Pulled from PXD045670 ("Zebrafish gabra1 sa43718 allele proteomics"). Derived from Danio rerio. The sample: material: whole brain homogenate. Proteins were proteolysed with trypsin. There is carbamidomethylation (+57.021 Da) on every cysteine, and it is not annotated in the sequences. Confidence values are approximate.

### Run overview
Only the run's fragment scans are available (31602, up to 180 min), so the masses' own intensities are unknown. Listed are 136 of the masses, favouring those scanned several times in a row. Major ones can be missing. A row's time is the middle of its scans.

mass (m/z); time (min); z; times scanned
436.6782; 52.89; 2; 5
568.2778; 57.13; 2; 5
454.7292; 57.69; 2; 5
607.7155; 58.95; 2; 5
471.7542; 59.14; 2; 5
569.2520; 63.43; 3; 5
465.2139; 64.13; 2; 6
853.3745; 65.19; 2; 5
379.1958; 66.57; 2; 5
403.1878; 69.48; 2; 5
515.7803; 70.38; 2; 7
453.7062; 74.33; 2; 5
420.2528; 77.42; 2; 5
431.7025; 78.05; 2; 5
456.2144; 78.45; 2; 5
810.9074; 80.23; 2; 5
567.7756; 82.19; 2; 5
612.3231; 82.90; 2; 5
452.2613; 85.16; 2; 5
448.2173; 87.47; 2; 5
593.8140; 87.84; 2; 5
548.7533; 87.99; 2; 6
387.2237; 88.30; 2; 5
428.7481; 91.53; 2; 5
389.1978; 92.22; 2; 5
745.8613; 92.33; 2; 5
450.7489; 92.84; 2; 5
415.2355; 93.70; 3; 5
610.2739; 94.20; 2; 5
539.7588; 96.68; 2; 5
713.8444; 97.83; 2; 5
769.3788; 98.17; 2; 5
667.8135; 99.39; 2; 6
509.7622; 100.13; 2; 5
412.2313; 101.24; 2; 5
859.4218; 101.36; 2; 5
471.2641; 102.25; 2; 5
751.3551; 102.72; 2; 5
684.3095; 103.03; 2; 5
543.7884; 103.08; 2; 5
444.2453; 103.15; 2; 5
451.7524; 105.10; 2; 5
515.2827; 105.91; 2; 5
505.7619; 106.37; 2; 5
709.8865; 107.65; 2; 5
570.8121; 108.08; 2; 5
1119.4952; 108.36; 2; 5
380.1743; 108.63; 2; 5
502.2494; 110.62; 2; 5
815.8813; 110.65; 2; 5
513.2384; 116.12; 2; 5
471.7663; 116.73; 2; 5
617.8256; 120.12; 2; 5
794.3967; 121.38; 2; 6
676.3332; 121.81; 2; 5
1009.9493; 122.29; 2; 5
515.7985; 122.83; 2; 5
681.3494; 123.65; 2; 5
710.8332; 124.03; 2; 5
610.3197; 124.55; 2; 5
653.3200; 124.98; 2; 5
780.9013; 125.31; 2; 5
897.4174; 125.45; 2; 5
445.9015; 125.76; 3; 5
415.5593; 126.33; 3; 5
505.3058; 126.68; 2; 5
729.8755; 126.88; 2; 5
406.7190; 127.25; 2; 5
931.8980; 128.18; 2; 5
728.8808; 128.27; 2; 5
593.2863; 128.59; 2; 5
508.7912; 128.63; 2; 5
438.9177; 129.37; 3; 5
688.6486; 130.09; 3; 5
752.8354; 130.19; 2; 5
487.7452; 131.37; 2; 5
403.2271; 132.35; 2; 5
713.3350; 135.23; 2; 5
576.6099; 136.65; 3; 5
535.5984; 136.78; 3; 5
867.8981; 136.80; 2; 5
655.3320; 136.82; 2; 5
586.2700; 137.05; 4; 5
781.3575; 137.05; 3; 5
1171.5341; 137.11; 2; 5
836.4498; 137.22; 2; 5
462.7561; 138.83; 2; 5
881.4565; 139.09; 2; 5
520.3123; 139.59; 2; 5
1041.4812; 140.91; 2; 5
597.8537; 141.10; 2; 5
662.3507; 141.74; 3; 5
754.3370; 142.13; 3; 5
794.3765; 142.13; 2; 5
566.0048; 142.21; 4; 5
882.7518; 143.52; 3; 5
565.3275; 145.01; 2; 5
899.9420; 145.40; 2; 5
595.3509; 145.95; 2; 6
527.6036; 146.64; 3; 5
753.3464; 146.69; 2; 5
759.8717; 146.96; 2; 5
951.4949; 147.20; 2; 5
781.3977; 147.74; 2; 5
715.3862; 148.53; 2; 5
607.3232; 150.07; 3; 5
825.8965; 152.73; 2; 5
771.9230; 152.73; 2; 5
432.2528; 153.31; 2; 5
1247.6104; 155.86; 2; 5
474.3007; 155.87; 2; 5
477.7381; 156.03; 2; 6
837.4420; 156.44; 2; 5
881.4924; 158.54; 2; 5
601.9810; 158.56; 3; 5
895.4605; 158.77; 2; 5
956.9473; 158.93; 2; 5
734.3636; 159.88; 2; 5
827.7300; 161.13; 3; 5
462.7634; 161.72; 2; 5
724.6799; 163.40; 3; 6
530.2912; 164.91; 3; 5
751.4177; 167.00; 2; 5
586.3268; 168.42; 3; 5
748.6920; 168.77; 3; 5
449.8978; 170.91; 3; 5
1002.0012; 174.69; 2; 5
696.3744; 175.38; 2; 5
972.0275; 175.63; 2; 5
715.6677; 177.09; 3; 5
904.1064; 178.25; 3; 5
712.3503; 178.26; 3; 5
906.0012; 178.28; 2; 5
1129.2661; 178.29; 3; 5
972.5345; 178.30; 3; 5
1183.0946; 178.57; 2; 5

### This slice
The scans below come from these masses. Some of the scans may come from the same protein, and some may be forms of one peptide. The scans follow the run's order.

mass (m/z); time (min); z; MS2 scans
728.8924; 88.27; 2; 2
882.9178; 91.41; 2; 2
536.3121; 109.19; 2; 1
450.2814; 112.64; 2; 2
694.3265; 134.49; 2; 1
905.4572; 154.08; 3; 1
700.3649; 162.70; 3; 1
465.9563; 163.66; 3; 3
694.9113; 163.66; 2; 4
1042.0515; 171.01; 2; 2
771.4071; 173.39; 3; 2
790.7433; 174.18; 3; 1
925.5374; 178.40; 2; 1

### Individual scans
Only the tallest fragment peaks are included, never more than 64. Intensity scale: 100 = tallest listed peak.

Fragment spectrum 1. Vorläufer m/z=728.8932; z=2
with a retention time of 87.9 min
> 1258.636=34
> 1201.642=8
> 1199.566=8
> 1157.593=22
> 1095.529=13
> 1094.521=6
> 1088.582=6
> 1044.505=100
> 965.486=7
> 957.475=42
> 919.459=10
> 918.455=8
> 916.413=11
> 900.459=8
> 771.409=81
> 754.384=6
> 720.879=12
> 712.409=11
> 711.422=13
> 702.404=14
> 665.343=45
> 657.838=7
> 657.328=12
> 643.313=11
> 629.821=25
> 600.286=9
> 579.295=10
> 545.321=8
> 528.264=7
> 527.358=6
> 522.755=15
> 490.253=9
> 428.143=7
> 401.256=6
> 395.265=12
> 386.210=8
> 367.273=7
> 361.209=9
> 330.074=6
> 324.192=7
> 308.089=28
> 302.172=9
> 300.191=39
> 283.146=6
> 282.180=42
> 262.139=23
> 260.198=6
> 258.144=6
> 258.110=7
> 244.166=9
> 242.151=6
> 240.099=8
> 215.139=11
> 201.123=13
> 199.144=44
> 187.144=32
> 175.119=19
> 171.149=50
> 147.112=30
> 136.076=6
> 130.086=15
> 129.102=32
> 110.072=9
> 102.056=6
Peaks accounted for: imm E (102.056); y1-H2O (129.102); y1-NH3 (130.086); y1 (147.112); a2 (171.149); internal-TI-CO (187.144); b2 (199.144); internal-VT (201.123); internal-TI (215.139); internal-EQ-H2O (240.099); internal-EQ (258.110); internal-ISG (258.144); b3-H2O (282.180); b3 (300.191); internal-TIS (302.172); y6(2+) (386.210); b4-H2O (395.265); y9(2+) (522.755); y4 (545.321); y10(2+) (579.295); y11(2+) (629.821); y5-NH3 (657.328); y6-NH3 (754.384); y6 (771.409); y7 (900.459); y8 (957.475); y9 (1044.505); y10 (1157.593); y11 (1258.636)
Best hit: VVTISGEPEQNRK
Posterior probability: 99%

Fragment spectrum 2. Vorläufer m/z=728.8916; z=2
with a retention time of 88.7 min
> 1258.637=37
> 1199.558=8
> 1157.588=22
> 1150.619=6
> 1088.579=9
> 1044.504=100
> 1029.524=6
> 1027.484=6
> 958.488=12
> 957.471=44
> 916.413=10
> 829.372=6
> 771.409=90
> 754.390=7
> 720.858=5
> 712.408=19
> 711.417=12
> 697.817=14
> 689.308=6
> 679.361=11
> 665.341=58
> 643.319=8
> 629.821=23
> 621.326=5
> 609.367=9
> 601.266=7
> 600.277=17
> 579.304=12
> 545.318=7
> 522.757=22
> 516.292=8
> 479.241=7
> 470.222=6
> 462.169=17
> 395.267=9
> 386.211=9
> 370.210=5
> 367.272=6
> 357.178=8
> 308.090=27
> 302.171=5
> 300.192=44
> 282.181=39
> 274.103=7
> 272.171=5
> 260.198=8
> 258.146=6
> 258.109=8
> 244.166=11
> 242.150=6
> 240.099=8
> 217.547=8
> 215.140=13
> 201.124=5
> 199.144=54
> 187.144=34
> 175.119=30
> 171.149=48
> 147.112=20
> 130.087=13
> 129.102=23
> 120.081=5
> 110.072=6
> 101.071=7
Same precursor as scan 1. The peaks in common include that scan's y6(2+), y8, y9, y9(2+), y10, y10(2+), y11 and y11(2+).
Peaks accounted for: imm Q (101.071); y1-H2O (129.102); y1-NH3 (130.087); y1 (147.112); a2 (171.149); internal-TI-CO (187.144); b2 (199.144); internal-VT (201.124); internal-TI (215.140); internal-EQ-H2O (240.099); internal-EQ (258.109); internal-ISG (258.146); internal-SGE (274.103); b3-H2O (282.181); b3 (300.192); internal-TIS (302.171); y6(2+) (386.211); b4-H2O (395.267); y8(2+) (479.241); y9(2+) (522.757); y4 (545.318); y10(2+) (579.304); y11(2+) (629.821); y12(2+) (679.361); y6-NH3 (754.390); y6 (771.409); y8 (957.471); y9-NH3 (1027.484); y9 (1044.504); y10 (1157.588); y11 (1258.637)
Best hit: VVTISGEPEQNRK
Posterior probability: 99%

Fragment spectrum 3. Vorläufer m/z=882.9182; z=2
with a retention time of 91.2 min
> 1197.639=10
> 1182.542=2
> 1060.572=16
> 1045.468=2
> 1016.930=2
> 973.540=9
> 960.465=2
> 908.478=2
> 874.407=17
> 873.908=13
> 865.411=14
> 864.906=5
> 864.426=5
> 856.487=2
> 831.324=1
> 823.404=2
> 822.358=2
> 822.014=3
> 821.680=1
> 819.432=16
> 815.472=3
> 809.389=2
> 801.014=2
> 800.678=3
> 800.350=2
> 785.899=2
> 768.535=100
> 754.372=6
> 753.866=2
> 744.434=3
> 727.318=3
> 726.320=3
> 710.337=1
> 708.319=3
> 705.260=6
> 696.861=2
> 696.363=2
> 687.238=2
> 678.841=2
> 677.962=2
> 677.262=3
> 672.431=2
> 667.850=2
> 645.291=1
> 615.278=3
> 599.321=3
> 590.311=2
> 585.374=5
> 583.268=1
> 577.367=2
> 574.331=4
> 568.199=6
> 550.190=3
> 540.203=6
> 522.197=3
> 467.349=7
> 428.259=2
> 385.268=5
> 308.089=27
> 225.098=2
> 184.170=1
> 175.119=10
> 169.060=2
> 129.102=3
Peaks accounted for: y1 (175.119); a5 (540.203); b5-H2O (550.190); b5 (568.199); y6 (574.331); y13-H2O(2+) (590.311); y13(2+) (599.321); y14(2+) (667.850); a6 (677.262); y15(2+) (696.363); y15(2+) M+1 (696.861); b6 (705.260); y8 (744.434); y16(2+) (753.866); y17-H2O(2+) (809.389); y9 (815.472); precursor-H2O(2+) (873.908); precursor-NH3(2+) (874.407); y11 (973.540); y12 (1060.572); y13 (1197.639)
Best hit: EEDGHHSGTAGLGGTAIR
Posterior probability: 99%

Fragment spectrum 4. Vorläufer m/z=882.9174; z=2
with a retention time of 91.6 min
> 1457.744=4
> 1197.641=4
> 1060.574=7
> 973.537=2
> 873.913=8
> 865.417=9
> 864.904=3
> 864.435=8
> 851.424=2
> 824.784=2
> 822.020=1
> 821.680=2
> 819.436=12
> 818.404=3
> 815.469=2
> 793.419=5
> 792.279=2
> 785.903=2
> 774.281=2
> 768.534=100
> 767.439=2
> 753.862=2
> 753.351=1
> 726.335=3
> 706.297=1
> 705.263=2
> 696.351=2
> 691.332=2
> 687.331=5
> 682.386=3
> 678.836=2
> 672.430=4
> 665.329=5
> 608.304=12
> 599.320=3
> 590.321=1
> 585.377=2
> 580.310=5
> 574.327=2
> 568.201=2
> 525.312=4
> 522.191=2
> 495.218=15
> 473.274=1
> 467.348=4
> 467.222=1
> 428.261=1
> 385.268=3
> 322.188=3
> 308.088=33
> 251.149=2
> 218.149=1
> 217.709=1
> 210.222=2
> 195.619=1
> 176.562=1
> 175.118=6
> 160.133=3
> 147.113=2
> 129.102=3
The same precursor as scan 3 and at about the same time. The peaks in common include that scan's y6, y9, y11, y12, y13, y13(2+), y15(2+) and y16(2+).
Peaks accounted for: y1 (175.118); b5 (568.201); y6 (574.327); y13-H2O(2+) (590.321); y13(2+) (599.320); y15(2+) (696.351); b6 (705.263); y16(2+) (753.862); b7-H2O (774.281); b7 (792.279); y9 (815.469); y17(2+) (818.404); precursor-H2O(2+) (873.913); y11 (973.537); y12 (1060.574); y13 (1197.641)
Best hit: EEDGHHSGTAGLGGTAIR
Posterior probability: 90%

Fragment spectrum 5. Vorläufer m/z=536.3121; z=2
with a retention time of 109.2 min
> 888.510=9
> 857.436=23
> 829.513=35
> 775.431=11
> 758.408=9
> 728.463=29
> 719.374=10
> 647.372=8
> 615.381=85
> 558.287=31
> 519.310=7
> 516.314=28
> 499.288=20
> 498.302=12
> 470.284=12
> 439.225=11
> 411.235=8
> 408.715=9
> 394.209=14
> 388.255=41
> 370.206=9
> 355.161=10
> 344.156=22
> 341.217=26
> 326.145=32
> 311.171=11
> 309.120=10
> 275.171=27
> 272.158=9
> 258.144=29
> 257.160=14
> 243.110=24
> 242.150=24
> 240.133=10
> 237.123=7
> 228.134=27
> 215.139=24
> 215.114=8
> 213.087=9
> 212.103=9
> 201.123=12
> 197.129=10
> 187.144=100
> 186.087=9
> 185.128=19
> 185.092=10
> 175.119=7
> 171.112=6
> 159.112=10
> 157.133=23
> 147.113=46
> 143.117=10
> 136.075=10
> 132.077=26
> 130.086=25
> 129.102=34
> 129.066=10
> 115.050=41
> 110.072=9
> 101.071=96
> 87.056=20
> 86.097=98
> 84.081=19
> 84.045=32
Peaks accounted for: imm Q-NH3 (84.045); imm K-NH3 (84.081); imm L/I (86.097); a2 (87.056); imm Q (101.071); b2 (115.050); y1-H2O (129.102); y1-NH3 (130.086); y1 (147.113); internal-GQ (186.087); internal-TI-CO (187.144); internal-TI-H2O (197.129); a3 (215.114); internal-TI (215.139); internal-VQ (228.134); internal-QL (242.150); b3 (243.110); y2-H2O (257.160); y2-NH3 (258.144); y2 (275.171); b4-H2O (326.145); internal-IVQ (341.217); b4 (344.156); internal-QLQ (370.206); y3 (388.255); b5-H2O (439.225); y8-H2O(2+) (470.284); y4-H2O (498.302); y4-NH3 (499.288); y4 (516.314); y5 (615.381); y6 (728.463); y7 (829.513)
Best hit: GGQTIVQLQK
Posterior probability: 99%

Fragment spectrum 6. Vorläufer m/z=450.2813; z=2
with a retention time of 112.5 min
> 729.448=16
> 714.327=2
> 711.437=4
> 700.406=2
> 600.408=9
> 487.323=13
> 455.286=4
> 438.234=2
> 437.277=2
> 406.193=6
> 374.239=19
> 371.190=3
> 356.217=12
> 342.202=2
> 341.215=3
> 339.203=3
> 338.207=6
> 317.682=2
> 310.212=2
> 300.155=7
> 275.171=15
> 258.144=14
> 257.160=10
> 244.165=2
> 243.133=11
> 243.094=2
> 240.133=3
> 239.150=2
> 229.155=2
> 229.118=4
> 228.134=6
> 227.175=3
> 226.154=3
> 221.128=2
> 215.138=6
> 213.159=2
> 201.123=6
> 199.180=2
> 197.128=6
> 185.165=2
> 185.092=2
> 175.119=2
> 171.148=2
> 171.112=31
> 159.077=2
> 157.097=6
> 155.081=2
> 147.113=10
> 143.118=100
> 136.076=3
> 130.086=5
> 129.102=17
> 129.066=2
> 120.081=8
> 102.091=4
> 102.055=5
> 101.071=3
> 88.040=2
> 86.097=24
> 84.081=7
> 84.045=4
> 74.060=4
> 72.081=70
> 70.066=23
Peaks accounted for: imm V (72.081); imm E-H2O (84.045); imm K-NH3 (84.081); imm L/I (86.097); imm Q (101.071); imm E (102.055); y1-H2O (129.102); y1-NH3 (130.086); a2 (143.118); y1 (147.113); b2 (171.112); internal-IV-CO (185.165); internal-II-CO (199.180); internal-VE-CO (201.123); internal-IV (213.159); internal-EI-CO (215.138); internal-II (227.175); internal-VQ (228.134); internal-VE (229.118); internal-EI (243.133); y4(2+) (244.165); y2-H2O (257.160); y2-NH3 (258.144); y2 (275.171); b3 (300.155); internal-EII-H2O (338.207); internal-IVQ (341.215); internal-VEI (342.202); internal-EII (356.217); y3 (374.239); internal-VEII (455.286); y4 (487.323); y5 (600.408); y6-H2O (711.437); y6 (729.448)
Best hit: AVEIIVQK
Posterior probability: 99%

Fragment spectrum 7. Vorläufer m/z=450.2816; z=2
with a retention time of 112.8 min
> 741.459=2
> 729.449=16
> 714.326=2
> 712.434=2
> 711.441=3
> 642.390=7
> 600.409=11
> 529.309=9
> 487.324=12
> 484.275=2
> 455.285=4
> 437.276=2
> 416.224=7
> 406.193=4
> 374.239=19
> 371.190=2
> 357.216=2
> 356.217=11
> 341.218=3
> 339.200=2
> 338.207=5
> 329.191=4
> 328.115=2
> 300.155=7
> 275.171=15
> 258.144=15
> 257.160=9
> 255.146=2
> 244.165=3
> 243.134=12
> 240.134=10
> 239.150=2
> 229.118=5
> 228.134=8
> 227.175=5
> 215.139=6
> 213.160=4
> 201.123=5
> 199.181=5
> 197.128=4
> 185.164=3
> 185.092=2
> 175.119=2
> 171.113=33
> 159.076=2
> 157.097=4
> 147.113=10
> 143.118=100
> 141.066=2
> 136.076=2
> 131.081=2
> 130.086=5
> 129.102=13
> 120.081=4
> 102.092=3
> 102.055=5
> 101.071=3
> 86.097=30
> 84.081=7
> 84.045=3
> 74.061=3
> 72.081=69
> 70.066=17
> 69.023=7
The same precursor as scan 6 and at about the same time. The peaks in common include that scan's b3, y1, y2, y3, y4, y4(2+), y5 and y6.
Peaks accounted for: imm V (72.081); imm E-H2O (84.045); imm K-NH3 (84.081); imm L/I (86.097); imm Q (101.071); imm E (102.055); y1-H2O (129.102); y1-NH3 (130.086); a2 (143.118); y1 (147.113); b2 (171.113); internal-IV-CO (185.164); internal-II-CO (199.181); internal-VE-CO (201.123); internal-IV (213.160); internal-EI-CO (215.139); internal-II (227.175); internal-VQ (228.134); internal-VE (229.118); internal-EI (243.134); y4(2+) (244.165); y2-H2O (257.160); y2-NH3 (258.144); y2 (275.171); b3 (300.155); internal-EII-H2O (338.207); internal-IVQ (341.218); internal-EII (356.217); y3-NH3 (357.216); y3 (374.239); internal-VEII (455.285); y4 (487.324); y5 (600.409); y6-H2O (711.441); y6 (729.449)
Best hit: AVEIIVQK
Posterior probability: 99%
Probable co-eluting peptide: GTVLLSGPR (2+), giving b2 (159.076); y1 (175.119); y3 (329.191); y4 (416.224); y5 (529.309); y6 (642.390); y7 (741.459)

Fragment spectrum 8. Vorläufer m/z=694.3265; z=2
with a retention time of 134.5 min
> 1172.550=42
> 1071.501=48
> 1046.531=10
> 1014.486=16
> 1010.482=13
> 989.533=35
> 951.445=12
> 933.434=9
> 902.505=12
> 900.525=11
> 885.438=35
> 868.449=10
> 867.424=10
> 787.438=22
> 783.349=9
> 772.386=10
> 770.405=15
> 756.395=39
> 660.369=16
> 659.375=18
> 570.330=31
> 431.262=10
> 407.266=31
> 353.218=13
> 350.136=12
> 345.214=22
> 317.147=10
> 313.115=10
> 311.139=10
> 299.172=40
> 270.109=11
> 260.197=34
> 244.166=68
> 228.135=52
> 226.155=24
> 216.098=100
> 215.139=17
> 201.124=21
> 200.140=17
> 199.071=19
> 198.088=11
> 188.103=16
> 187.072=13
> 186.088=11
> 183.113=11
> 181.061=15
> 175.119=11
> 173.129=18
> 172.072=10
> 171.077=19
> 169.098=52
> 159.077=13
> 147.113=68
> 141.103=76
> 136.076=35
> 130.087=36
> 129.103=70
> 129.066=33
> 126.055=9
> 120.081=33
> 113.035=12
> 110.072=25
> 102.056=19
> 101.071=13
Peaks accounted for: imm E (102.056); imm F (120.081); y1-H2O (129.103); y1-NH3 (130.087); imm Y (136.076); y1 (147.113); a2 (188.103); b2-H2O (198.088); b2-NH3 (199.071); b2 (216.098); y2 (260.197); b3 (317.147); internal-GEY (350.136); y3 (407.266); y4 (570.330); y6 (756.395); y7-H2O (867.424); y7 (885.438); y8 (1014.486); y9 (1071.501); y10 (1172.550)
Best hit: TNTGEEGEYFLK
Posterior probability: 90%
Probable co-eluting peptide: APPPKEDESLNIQNSLTPK (3+), giving b2 (169.098); y2 (244.166); y3 (345.214); y6 (659.375); y7 (787.438); b9 (951.445)

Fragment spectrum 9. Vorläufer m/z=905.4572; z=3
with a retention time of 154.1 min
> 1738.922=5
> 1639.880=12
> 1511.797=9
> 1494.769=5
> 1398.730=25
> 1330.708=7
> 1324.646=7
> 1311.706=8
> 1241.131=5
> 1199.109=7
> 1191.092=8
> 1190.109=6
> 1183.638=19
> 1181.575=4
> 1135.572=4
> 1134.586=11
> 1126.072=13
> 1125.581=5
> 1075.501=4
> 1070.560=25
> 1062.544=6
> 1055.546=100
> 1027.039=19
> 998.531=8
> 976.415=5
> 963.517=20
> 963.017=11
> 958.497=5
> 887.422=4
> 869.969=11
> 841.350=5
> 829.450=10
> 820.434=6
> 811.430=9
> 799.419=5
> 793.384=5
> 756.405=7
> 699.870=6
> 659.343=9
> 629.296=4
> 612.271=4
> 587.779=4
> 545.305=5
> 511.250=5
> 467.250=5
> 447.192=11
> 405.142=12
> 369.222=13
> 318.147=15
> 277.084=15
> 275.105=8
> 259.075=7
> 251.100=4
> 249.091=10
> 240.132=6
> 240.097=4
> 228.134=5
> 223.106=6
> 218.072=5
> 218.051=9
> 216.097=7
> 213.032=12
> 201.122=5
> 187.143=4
Peaks accounted for: internal-LS (201.122); internal-QS (216.097); internal-VQ (228.134); internal-M(ox)E-CO (249.091); internal-M(ox)E-H2O (259.075); internal-M(ox)E (277.084); b3 (318.147); internal-M(ox)EQ (405.142); b4 (447.192); b5-CH4SO (511.250); y4 (545.305); y5 (659.343); y12(2+) (699.870); y13(2+) (756.405); y7-H2O (811.430); y14(2+) (820.434); y7 (829.450); y15(2+) (869.969); y8 (958.497); y16(2+) (963.017); y16(2+) M+1 (963.517); b9 (976.415); y17(2+) (998.531); y18(2+) (1027.039); y9 (1055.546); y19(2+) (1070.560); b10 (1075.501); y20-H2O(2+) (1125.581); y20-NH3(2+) (1126.072); y20(2+) (1134.586); y10 (1183.638); y21-H2O(2+) (1190.109); y21(2+) (1199.109); y11 (1311.706); y12 (1398.730); y13-NH3 (1494.769); y13 (1511.797); y14 (1639.880); y15 (1738.922)
Best hit: AVM(ox)EQSGAWVQLSQKPEGINLQER
Posterior probability: 99%

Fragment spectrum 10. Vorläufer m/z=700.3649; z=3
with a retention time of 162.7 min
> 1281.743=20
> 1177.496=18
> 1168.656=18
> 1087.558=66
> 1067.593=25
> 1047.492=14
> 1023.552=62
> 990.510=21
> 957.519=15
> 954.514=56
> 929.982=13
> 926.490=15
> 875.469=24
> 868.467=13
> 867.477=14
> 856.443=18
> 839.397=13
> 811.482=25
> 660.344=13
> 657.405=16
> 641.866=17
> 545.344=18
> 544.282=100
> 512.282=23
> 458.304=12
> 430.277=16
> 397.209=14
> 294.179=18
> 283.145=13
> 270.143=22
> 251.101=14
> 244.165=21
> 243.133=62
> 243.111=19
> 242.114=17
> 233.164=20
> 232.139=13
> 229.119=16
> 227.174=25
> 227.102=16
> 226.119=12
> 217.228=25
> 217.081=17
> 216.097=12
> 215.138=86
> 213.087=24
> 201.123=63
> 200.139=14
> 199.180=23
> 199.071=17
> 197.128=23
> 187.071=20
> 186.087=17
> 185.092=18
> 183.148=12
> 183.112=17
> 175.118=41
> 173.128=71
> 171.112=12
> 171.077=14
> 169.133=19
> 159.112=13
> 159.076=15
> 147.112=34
Peaks accounted for: y1 (175.118); a2 (215.138); y2 (232.139); b2 (243.133); y4 (458.304); y5 (545.344); y8 (867.477); y9 (954.514); y10 (1067.593); y11 (1168.656); y12 (1281.743)
Best hit: IEIEDAM(ox)LTLSGQHSIIGR
Posterior probability: 99%

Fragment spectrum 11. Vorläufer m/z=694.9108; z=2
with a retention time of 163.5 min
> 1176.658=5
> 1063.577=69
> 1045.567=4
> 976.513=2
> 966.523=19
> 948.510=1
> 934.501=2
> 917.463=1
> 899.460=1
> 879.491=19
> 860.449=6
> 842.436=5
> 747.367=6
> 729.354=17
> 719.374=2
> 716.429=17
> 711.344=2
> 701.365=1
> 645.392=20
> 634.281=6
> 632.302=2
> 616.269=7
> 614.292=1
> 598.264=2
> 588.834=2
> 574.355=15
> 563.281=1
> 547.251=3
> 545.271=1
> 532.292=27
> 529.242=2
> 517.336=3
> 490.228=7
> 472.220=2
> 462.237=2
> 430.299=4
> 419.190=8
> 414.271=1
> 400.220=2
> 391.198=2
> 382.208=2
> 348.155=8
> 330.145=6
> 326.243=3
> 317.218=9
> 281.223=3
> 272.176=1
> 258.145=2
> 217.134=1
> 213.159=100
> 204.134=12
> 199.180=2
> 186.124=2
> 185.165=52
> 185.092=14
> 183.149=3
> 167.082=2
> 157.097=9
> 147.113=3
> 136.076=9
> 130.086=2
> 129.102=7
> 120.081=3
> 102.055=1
Peaks accounted for: y1-H2O (129.102); y1-NH3 (130.086); imm Y (136.076); y1 (147.113); internal-PS-CO (157.097); internal-PS-H2O (167.082); internal-PS (185.092); a2 (185.165); y2-H2O (186.124); y2 (204.134); b2 (213.159); internal-GSI (258.145); y3 (317.218); b3 (326.243); internal-PSY-H2O (330.145); internal-PSY (348.155); internal-PSYA (419.190); y4 (430.299); internal-PSYAA (490.228); y5 (517.336); y11(2+) (532.292); internal-PSYAAG (547.251); y6 (574.355); y12(2+) (588.834); y7 (645.392); y8 (716.429); y9 (879.491); y10-H2O (948.510); y10 (966.523); y11-H2O (1045.567); y11 (1063.577); y12 (1176.658)
Best hit: VLIPSYAAGSIIGK
Posterior probability: 99%

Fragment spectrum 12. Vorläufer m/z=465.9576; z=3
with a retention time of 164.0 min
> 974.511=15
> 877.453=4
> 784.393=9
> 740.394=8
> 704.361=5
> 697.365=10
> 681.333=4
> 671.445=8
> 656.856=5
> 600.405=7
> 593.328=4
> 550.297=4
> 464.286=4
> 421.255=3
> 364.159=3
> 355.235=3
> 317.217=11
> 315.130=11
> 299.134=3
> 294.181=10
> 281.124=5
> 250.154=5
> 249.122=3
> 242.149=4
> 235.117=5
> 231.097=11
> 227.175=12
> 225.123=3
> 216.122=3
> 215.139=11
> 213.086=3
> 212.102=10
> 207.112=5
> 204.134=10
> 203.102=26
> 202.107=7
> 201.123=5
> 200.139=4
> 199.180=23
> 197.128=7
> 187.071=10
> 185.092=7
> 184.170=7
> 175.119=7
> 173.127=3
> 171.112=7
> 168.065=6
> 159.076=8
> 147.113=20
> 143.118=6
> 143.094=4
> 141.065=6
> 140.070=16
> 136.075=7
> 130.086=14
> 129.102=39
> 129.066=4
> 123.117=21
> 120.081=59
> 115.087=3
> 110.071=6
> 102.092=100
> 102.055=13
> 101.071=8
Peaks accounted for: y1-H2O (129.102); y1-NH3 (130.086); y1 (147.113); a2 (199.180); y2 (204.134); b2 (227.175); y3 (317.217); y9-H2O(2+) (421.255); y6 (600.405); y7 (671.445)
Best hit: LIVPNSTAGLIIGK
Posterior probability: 90%

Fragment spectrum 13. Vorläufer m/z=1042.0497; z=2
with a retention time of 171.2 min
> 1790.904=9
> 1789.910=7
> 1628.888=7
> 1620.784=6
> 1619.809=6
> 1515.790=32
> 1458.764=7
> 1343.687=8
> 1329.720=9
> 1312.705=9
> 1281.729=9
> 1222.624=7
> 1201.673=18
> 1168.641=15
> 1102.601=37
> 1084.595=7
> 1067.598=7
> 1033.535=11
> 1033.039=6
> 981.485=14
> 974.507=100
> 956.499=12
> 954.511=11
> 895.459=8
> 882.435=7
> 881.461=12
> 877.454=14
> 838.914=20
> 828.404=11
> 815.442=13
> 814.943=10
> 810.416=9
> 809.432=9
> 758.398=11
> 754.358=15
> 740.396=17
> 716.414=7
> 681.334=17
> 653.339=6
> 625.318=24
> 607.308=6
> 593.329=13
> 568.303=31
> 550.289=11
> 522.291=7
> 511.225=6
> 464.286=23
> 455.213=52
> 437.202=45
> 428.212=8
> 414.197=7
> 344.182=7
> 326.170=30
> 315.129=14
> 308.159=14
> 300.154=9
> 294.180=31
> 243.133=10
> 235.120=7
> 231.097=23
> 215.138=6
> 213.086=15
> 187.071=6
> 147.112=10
Compared with scan 10, the neutral mass is about 15.99 Da lighter. Recurring here: scan 10's b2, y9, y10, y11 and y12.
Peaks accounted for: a2 (215.138); b2 (243.133); y9 (954.511); precursor-H2O(2+) (1033.039); precursor-NH3(2+) (1033.535); y10 (1067.598); y11 (1168.641); y12 (1281.729)
Best hit: IEIEDAMLTLSGQHSIIGR
Posterior probability: 90%

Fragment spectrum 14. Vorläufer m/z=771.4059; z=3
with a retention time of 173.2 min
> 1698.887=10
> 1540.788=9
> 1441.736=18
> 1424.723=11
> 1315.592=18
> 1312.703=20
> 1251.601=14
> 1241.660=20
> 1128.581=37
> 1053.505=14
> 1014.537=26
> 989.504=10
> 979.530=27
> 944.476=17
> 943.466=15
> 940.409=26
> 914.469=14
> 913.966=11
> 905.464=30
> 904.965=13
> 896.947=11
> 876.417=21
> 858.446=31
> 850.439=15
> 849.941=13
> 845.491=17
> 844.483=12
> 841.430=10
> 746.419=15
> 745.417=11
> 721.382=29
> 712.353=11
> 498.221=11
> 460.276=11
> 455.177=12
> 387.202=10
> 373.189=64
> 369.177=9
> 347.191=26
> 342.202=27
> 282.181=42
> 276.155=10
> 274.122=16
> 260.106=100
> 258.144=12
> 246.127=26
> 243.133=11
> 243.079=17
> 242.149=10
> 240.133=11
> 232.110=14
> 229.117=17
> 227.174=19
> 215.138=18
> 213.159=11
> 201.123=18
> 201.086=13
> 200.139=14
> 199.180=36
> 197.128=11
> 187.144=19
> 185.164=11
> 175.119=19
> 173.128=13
Peaks accounted for: internal-TV-CO (173.128); internal-LI-CO (199.180); internal-EA (201.086); internal-TV (201.123); internal-LI (227.174); internal-VE (229.117); a2 (232.110); internal-IQ (242.149); internal-CL-CO (246.127); y2-H2O (258.144); b2 (260.106); internal-CL (274.122); y2 (276.155); y3 (347.191); b3 (373.189); internal-CLI (387.202); y4 (460.276); y6 (721.382); y16(2+) (849.941); y16(2+) M+1 (850.439); y7 (858.446); y17-H2O(2+) (904.965); y17-NH3(2+) (905.464); y17(2+) (913.966); y17(2+) M+1 (914.469); y9 (1014.537); y10 (1128.581); y11 (1241.660); y12 (1312.703); y13-NH3 (1424.723); y13 (1441.736); y14 (1540.788); y16 (1698.887)
Best hit: VCLIQGTVEALNGVHNFIAEK
Posterior probability: 99%

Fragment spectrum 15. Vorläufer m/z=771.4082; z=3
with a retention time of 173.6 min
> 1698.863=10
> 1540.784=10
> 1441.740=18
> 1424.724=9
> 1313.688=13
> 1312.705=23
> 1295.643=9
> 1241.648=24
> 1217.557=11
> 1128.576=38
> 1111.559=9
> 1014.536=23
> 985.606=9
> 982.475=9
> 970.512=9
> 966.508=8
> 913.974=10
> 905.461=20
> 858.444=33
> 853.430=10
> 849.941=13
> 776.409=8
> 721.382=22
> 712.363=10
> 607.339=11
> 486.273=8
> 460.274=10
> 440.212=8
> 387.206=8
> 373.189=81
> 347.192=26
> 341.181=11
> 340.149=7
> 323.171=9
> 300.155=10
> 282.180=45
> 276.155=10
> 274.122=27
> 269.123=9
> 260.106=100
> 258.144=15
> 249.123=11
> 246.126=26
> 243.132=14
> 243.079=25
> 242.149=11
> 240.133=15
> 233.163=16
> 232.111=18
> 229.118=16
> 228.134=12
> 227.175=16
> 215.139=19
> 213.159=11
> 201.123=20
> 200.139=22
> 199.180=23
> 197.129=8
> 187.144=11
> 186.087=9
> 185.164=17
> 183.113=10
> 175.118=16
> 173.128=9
Same precursor as scan 14 and at about the same time. Recurring here: scan 14's y9, y10, y11, y12, y13, y16, y16(2+) and y17(2+).
Peaks accounted for: internal-TV-CO (173.128); internal-TV-H2O (183.113); internal-QG (186.087); internal-LI-CO (199.180); internal-LN-CO (200.139); internal-TV (201.123); internal-LI (227.175); internal-LN (228.134); internal-VE (229.118); a2 (232.111); internal-IQ (242.149); internal-CL-CO (246.126); y2-H2O (258.144); b2 (260.106); internal-CL (274.122); y2 (276.155); internal-VEA (300.155); y3 (347.192); b3 (373.189); internal-CLI (387.206); y4 (460.274); b4 (486.273); y5 (607.339); y13-H2O(2+) (712.363); y6 (721.382); y16(2+) (849.941); b16(2+) (853.430); y7 (858.444); y17-NH3(2+) (905.461); y17(2+) (913.974); y18(2+) (970.512); y9 (1014.536); y10-NH3 (1111.559); y10 (1128.576); y11 (1241.648); y12 (1312.705); y13-NH3 (1424.724); y13 (1441.740); y16 (1698.863)
Best hit: VCLIQGTVEALNGVHNFIAEK
Posterior probability: 99%

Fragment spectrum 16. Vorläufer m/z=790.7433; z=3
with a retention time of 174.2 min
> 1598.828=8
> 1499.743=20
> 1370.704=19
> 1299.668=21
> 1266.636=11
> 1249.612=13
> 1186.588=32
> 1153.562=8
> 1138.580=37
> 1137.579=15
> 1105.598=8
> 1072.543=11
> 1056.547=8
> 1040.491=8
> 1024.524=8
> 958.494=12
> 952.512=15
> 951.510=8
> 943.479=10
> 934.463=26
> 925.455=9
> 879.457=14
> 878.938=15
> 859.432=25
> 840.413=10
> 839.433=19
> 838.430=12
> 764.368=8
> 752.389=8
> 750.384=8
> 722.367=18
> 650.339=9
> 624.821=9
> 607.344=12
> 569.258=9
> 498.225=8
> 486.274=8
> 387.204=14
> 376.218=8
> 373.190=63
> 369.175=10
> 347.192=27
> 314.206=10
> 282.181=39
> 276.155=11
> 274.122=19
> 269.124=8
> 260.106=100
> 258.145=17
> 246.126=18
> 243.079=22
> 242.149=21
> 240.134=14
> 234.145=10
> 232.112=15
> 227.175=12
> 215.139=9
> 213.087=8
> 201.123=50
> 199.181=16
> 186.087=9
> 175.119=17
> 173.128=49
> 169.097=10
Peaks accounted for: internal-TV-CO (173.128); internal-QG (186.087); internal-LI-CO (199.181); internal-TV (201.123); internal-LI (227.175); a2 (232.112); internal-IQ (242.149); internal-CL-CO (246.126); y2-H2O (258.145); b2 (260.106); internal-CL (274.122); y2 (276.155); y3 (347.192); b3 (373.190); internal-CLI (387.204); b4 (486.274); y5 (607.344); y11(2+) (650.339); y6 (722.367); y13(2+) (750.384); y7 (859.432); y16(2+) (878.938); y17-NH3(2+) (934.463); y8 (958.494); y9 (1072.543); y10 (1186.588); y11 (1299.668); y12 (1370.704); y13 (1499.743); y14 (1598.828)
Best hit: VCLIQGTVEALNNVHDFIAEK
Posterior probability: 99%

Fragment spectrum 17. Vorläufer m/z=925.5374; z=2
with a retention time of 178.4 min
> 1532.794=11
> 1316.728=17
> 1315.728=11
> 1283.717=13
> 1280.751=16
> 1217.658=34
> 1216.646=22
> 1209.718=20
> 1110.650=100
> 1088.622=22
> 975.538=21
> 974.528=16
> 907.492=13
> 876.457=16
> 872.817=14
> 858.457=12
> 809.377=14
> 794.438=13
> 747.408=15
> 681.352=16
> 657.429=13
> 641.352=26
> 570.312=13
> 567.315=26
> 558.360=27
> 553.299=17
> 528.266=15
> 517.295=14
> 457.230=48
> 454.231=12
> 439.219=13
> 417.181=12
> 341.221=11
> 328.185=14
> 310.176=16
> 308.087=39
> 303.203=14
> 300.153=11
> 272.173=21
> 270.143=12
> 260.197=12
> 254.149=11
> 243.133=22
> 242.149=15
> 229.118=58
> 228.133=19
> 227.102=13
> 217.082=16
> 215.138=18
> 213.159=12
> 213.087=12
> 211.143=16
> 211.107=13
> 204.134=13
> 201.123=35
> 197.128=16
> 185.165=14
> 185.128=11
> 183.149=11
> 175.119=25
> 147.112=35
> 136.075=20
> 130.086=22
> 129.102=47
Peaks accounted for: y1-H2O (129.102); y1-NH3 (130.086); y1 (147.112); a2 (201.123); y2 (204.134); b2-H2O (211.107); internal-VGA (228.133); b2 (229.118); internal-GAI (242.149); b3-H2O (310.176); b3 (328.185); internal-LVGA (341.221); b4-H2O (439.219); internal-PENL (454.231); b4 (457.230); internal-PENLV (553.299); y6 (558.360); b5 (570.312); b6 (641.352); y7 (657.429); y11 (1110.650); y12 (1209.718); y13 (1280.751)
Best hit: EVVEIAVPENLVGAILGK
Posterior probability: 99%
Probable co-eluting peptide: LGFSEVELVQMVVDGVK (2+), giving y3 (303.203); y5 (517.295); y7 (747.408); y9 (974.528); y12 (1315.728)

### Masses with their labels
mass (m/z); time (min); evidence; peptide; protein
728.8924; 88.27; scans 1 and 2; VVTISGEPEQNRK; a variant or close relative of nova1
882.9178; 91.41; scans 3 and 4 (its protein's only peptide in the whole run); EEDGHHSGTAGLGGTAIR; tmem30ab (rests on one peptide)
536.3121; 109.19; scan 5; GGQTIVQLQK; nova1
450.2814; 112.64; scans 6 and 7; AVEIIVQK; nova1
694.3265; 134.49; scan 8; TNTGEEGEYFLK; a variant or close relative of nova1
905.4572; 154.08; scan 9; AVM(ox)EQSGAWVQLSQKPEGINLQER; nova1
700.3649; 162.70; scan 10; IEIEDAM(ox)LTLSGQHSIIGR; sod1
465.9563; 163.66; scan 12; LIVPNSTAGLIIGK; nova1
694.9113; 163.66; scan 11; VLIPSYAAGSIIGK; nova1
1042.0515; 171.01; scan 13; IEIEDAMLTLSGQHSIIGR; sod1
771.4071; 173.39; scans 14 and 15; VCLIQGTVEALNGVHNFIAEK; nova1
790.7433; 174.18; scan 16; VCLIQGTVEALNNVHDFIAEK; a variant or close relative of nova1
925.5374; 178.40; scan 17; EVVEIAVPENLVGAILGK; nova1

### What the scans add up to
- Scans 1, 2, 5, 6, 7, 8, 9, 11, 12, 14, 15, 16 and 17: 10 peptides of NOVA alternative-splicing regulator 1 (nova1, Q1LYC7) or of its close relatives.